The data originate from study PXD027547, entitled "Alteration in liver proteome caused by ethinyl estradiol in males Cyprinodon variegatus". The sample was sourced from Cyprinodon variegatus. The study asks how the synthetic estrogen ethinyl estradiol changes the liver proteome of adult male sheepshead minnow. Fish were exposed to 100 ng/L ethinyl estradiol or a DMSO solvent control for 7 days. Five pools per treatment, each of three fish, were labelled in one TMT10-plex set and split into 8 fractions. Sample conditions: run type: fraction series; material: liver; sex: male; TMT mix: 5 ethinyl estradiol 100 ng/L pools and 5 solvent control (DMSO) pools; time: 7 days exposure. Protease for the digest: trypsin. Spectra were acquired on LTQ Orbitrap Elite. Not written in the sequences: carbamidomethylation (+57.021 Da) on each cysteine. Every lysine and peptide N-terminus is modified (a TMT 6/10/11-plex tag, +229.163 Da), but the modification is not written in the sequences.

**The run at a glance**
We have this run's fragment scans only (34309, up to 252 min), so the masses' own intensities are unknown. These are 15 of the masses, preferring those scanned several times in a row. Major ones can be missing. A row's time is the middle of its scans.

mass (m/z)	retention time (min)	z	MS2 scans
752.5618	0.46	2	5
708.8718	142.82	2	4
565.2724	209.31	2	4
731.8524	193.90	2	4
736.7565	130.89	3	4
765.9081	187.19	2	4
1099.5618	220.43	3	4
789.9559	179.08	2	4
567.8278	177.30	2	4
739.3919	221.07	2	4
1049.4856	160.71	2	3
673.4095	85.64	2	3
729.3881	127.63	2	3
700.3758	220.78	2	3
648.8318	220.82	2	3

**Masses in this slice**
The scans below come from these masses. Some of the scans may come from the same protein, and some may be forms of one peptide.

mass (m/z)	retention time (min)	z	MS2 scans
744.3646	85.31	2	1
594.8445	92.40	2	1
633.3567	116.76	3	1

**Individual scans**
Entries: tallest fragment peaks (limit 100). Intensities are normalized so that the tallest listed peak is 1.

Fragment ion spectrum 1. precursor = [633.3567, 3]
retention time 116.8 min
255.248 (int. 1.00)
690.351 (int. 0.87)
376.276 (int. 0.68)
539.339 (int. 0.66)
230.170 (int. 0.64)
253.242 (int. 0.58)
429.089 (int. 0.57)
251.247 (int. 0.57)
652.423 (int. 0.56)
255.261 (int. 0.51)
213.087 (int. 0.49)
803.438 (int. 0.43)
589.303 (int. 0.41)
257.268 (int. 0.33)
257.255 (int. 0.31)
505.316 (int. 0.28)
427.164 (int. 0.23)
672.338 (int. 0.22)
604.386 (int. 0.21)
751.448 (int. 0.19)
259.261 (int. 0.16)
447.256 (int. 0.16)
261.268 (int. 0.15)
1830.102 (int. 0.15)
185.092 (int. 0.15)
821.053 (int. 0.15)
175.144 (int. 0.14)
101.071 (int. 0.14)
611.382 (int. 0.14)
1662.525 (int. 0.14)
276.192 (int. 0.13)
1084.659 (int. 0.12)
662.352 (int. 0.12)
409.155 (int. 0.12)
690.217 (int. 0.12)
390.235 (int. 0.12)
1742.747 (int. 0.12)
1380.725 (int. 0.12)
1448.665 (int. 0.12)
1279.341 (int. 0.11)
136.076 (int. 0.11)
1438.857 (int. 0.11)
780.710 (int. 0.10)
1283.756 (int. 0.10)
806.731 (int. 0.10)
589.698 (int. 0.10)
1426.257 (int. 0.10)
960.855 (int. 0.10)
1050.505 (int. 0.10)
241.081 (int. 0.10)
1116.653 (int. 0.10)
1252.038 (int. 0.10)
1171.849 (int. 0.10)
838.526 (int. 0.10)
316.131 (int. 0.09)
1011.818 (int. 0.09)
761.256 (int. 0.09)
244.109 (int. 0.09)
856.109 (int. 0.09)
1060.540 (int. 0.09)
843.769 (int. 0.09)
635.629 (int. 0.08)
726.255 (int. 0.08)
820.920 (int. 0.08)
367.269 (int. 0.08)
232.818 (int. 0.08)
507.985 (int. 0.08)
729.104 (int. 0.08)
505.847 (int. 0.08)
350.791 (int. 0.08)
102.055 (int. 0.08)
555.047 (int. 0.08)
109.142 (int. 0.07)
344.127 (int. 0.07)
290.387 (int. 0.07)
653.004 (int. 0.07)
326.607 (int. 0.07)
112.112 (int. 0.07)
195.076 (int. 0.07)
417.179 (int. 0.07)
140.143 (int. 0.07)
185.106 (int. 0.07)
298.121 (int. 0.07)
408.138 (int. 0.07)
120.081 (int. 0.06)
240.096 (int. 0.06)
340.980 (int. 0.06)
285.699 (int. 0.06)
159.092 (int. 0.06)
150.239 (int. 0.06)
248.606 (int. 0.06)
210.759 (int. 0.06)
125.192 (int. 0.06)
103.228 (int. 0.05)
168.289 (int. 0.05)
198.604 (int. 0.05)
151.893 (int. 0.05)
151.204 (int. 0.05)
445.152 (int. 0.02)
Candidate: ETETLQESVLYK - firm
Peak labels: imm(Q) = 101.071 | imm(E) = 102.055 | imm(Y) = 136.076 | cleaved tag = 230.170 | y1 = 376.276 | y2 = 539.339 | b3 = 589.303 | y3 = 652.423 | a4 = 662.352 | b4-H2O = 672.338 | b4 = 690.351 | b5 = 803.438 | y5 = 838.526 | b7 = 1060.540

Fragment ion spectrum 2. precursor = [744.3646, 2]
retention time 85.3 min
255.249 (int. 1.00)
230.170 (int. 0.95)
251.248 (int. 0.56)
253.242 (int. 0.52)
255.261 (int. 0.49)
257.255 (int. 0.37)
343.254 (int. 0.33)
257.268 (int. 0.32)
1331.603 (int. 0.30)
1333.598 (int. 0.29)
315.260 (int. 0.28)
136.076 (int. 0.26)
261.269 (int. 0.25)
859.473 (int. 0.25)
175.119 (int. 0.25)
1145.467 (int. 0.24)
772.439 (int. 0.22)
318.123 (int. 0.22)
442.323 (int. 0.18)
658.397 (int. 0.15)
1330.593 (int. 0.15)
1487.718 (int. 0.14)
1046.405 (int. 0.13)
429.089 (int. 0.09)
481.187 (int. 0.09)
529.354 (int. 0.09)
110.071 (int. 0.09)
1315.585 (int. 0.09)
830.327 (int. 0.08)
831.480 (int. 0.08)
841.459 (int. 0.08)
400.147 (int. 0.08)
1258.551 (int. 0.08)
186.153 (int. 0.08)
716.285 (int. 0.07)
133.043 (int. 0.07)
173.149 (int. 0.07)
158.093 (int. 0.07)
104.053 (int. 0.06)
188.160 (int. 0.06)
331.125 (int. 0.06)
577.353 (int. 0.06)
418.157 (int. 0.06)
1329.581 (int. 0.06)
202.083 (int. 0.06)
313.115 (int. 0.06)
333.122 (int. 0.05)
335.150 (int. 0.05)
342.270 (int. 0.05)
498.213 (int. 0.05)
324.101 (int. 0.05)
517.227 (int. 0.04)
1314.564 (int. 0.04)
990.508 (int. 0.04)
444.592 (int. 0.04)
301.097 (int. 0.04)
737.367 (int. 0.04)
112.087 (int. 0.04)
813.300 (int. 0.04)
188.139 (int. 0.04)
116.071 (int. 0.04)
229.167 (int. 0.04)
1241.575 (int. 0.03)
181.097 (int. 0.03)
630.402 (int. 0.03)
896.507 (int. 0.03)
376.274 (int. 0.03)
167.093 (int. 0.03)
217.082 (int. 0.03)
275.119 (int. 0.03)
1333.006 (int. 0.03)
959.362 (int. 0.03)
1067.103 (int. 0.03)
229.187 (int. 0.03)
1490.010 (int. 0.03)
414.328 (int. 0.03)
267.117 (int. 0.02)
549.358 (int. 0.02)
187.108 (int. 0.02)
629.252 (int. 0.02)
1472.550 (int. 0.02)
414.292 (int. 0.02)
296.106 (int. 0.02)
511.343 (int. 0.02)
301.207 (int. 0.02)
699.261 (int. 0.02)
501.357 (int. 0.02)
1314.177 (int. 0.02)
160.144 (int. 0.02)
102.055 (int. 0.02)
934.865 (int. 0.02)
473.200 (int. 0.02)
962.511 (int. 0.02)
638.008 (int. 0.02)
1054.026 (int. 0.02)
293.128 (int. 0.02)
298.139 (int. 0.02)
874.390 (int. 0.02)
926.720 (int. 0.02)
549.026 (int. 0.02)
Candidate: IVSENSMYCR - firm
Peak labels: imm(E) = 102.055 | imm(M) = 104.053 | imm(R-NH3) = 112.087 | imm(C(cam)) = 133.043 | imm(Y) = 136.076 | y1-NH3 = 158.093 | y1 = 175.119 | cleaved tag = 230.170 | int(SEN-H2O) = 313.115 | a1 = 315.260 | y2-NH3 = 318.123 | int(SEN) = 331.125 | int(NSM) = 333.122 | y2 = 335.150 | b1 = 343.254 | a2 = 414.328 | int(SENS) = 418.157 | b2 = 442.323 | y3-NH3 = 481.187 | y3 = 498.213 | a3 = 501.357 | b3-H2O = 511.343 | b3 = 529.354 | y4 = 629.252 | a4 = 630.402 | b4 = 658.397 | y5-NH3 = 699.261 | y5 = 716.285 | b5 = 772.439 | y6-NH3 = 813.300 | y6 = 830.327 | a6 = 831.480 | b6-H2O = 841.459 | b6 = 859.473 | y7 = 959.362 | a7 = 962.511 | b7 = 990.508 | y8 = 1046.405 | y9 = 1145.467 | precursor = 1487.718

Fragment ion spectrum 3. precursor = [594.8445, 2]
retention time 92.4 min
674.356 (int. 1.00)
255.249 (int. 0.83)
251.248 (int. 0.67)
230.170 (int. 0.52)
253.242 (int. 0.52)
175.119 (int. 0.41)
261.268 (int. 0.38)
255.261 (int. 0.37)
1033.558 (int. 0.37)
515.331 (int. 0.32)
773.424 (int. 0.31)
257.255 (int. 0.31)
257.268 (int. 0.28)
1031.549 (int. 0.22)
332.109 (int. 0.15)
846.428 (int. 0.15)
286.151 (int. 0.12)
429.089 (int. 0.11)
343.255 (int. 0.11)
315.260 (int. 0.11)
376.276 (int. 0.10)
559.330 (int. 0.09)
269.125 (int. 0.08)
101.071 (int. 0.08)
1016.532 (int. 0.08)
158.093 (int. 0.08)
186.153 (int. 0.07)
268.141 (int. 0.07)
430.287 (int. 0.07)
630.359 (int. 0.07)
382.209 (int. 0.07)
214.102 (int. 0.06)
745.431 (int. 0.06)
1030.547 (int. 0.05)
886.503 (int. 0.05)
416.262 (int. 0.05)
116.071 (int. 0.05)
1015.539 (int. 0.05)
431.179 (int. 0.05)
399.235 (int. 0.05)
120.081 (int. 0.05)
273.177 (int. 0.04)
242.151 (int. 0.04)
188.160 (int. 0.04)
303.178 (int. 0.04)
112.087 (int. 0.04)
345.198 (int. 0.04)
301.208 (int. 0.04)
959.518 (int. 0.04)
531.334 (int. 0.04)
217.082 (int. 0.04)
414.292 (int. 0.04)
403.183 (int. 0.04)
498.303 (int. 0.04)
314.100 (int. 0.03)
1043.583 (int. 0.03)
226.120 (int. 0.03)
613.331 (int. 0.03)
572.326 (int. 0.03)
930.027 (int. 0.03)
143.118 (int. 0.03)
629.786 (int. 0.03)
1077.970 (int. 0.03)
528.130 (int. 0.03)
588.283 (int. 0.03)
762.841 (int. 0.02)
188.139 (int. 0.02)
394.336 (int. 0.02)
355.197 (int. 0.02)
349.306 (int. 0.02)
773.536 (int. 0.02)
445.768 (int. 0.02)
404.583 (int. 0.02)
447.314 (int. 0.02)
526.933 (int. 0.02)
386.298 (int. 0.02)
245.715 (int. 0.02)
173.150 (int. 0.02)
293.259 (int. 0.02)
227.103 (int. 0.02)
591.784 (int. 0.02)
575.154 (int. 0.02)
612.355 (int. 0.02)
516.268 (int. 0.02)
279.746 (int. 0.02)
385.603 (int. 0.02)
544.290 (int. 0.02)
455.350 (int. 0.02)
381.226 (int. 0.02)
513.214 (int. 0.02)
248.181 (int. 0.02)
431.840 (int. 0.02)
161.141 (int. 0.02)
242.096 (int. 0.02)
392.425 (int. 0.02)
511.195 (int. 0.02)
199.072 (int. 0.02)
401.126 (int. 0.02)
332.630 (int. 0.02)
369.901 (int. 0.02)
Candidate: LSEDVLQR - firm
Peak labels: imm(Q) = 101.071 | imm(R-NH3) = 112.087 | y1-NH3 = 158.093 | y1 = 175.119 | cleaved tag = 230.170 | y2-NH3 = 286.151 | y2 = 303.178 | int(SED-H2O) = 314.100 | a1 = 315.260 | int(SED) = 332.109 | b1 = 343.255 | y3-NH3 = 399.235 | y3 = 416.262 | b2 = 430.287 | int(SEDV) = 431.179 | y4-NH3 = 498.303 | y4 = 515.331 | a3 = 531.334 | b3 = 559.330 | y5-NH3 = 613.331 | y5 = 630.359 | b4 = 674.356 | a5 = 745.431 | b5 = 773.424 | y7 = 846.428 | b6 = 886.503

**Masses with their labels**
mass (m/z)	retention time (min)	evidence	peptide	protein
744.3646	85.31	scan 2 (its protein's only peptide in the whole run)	IVSENSMYCR	Nucleolar protein 56 (A0A3Q2G0J5) (rests on one peptide)
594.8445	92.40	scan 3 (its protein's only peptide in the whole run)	LSEDVLQR	MICOS complex subunit mic25a-like (A0A3Q2CT11) (rests on one peptide)
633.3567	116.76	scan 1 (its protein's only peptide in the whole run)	ETETLQESVLYK	Palmitoyl-protein thioesterase 1 (A0A3Q2EBQ6) (rests on one peptide)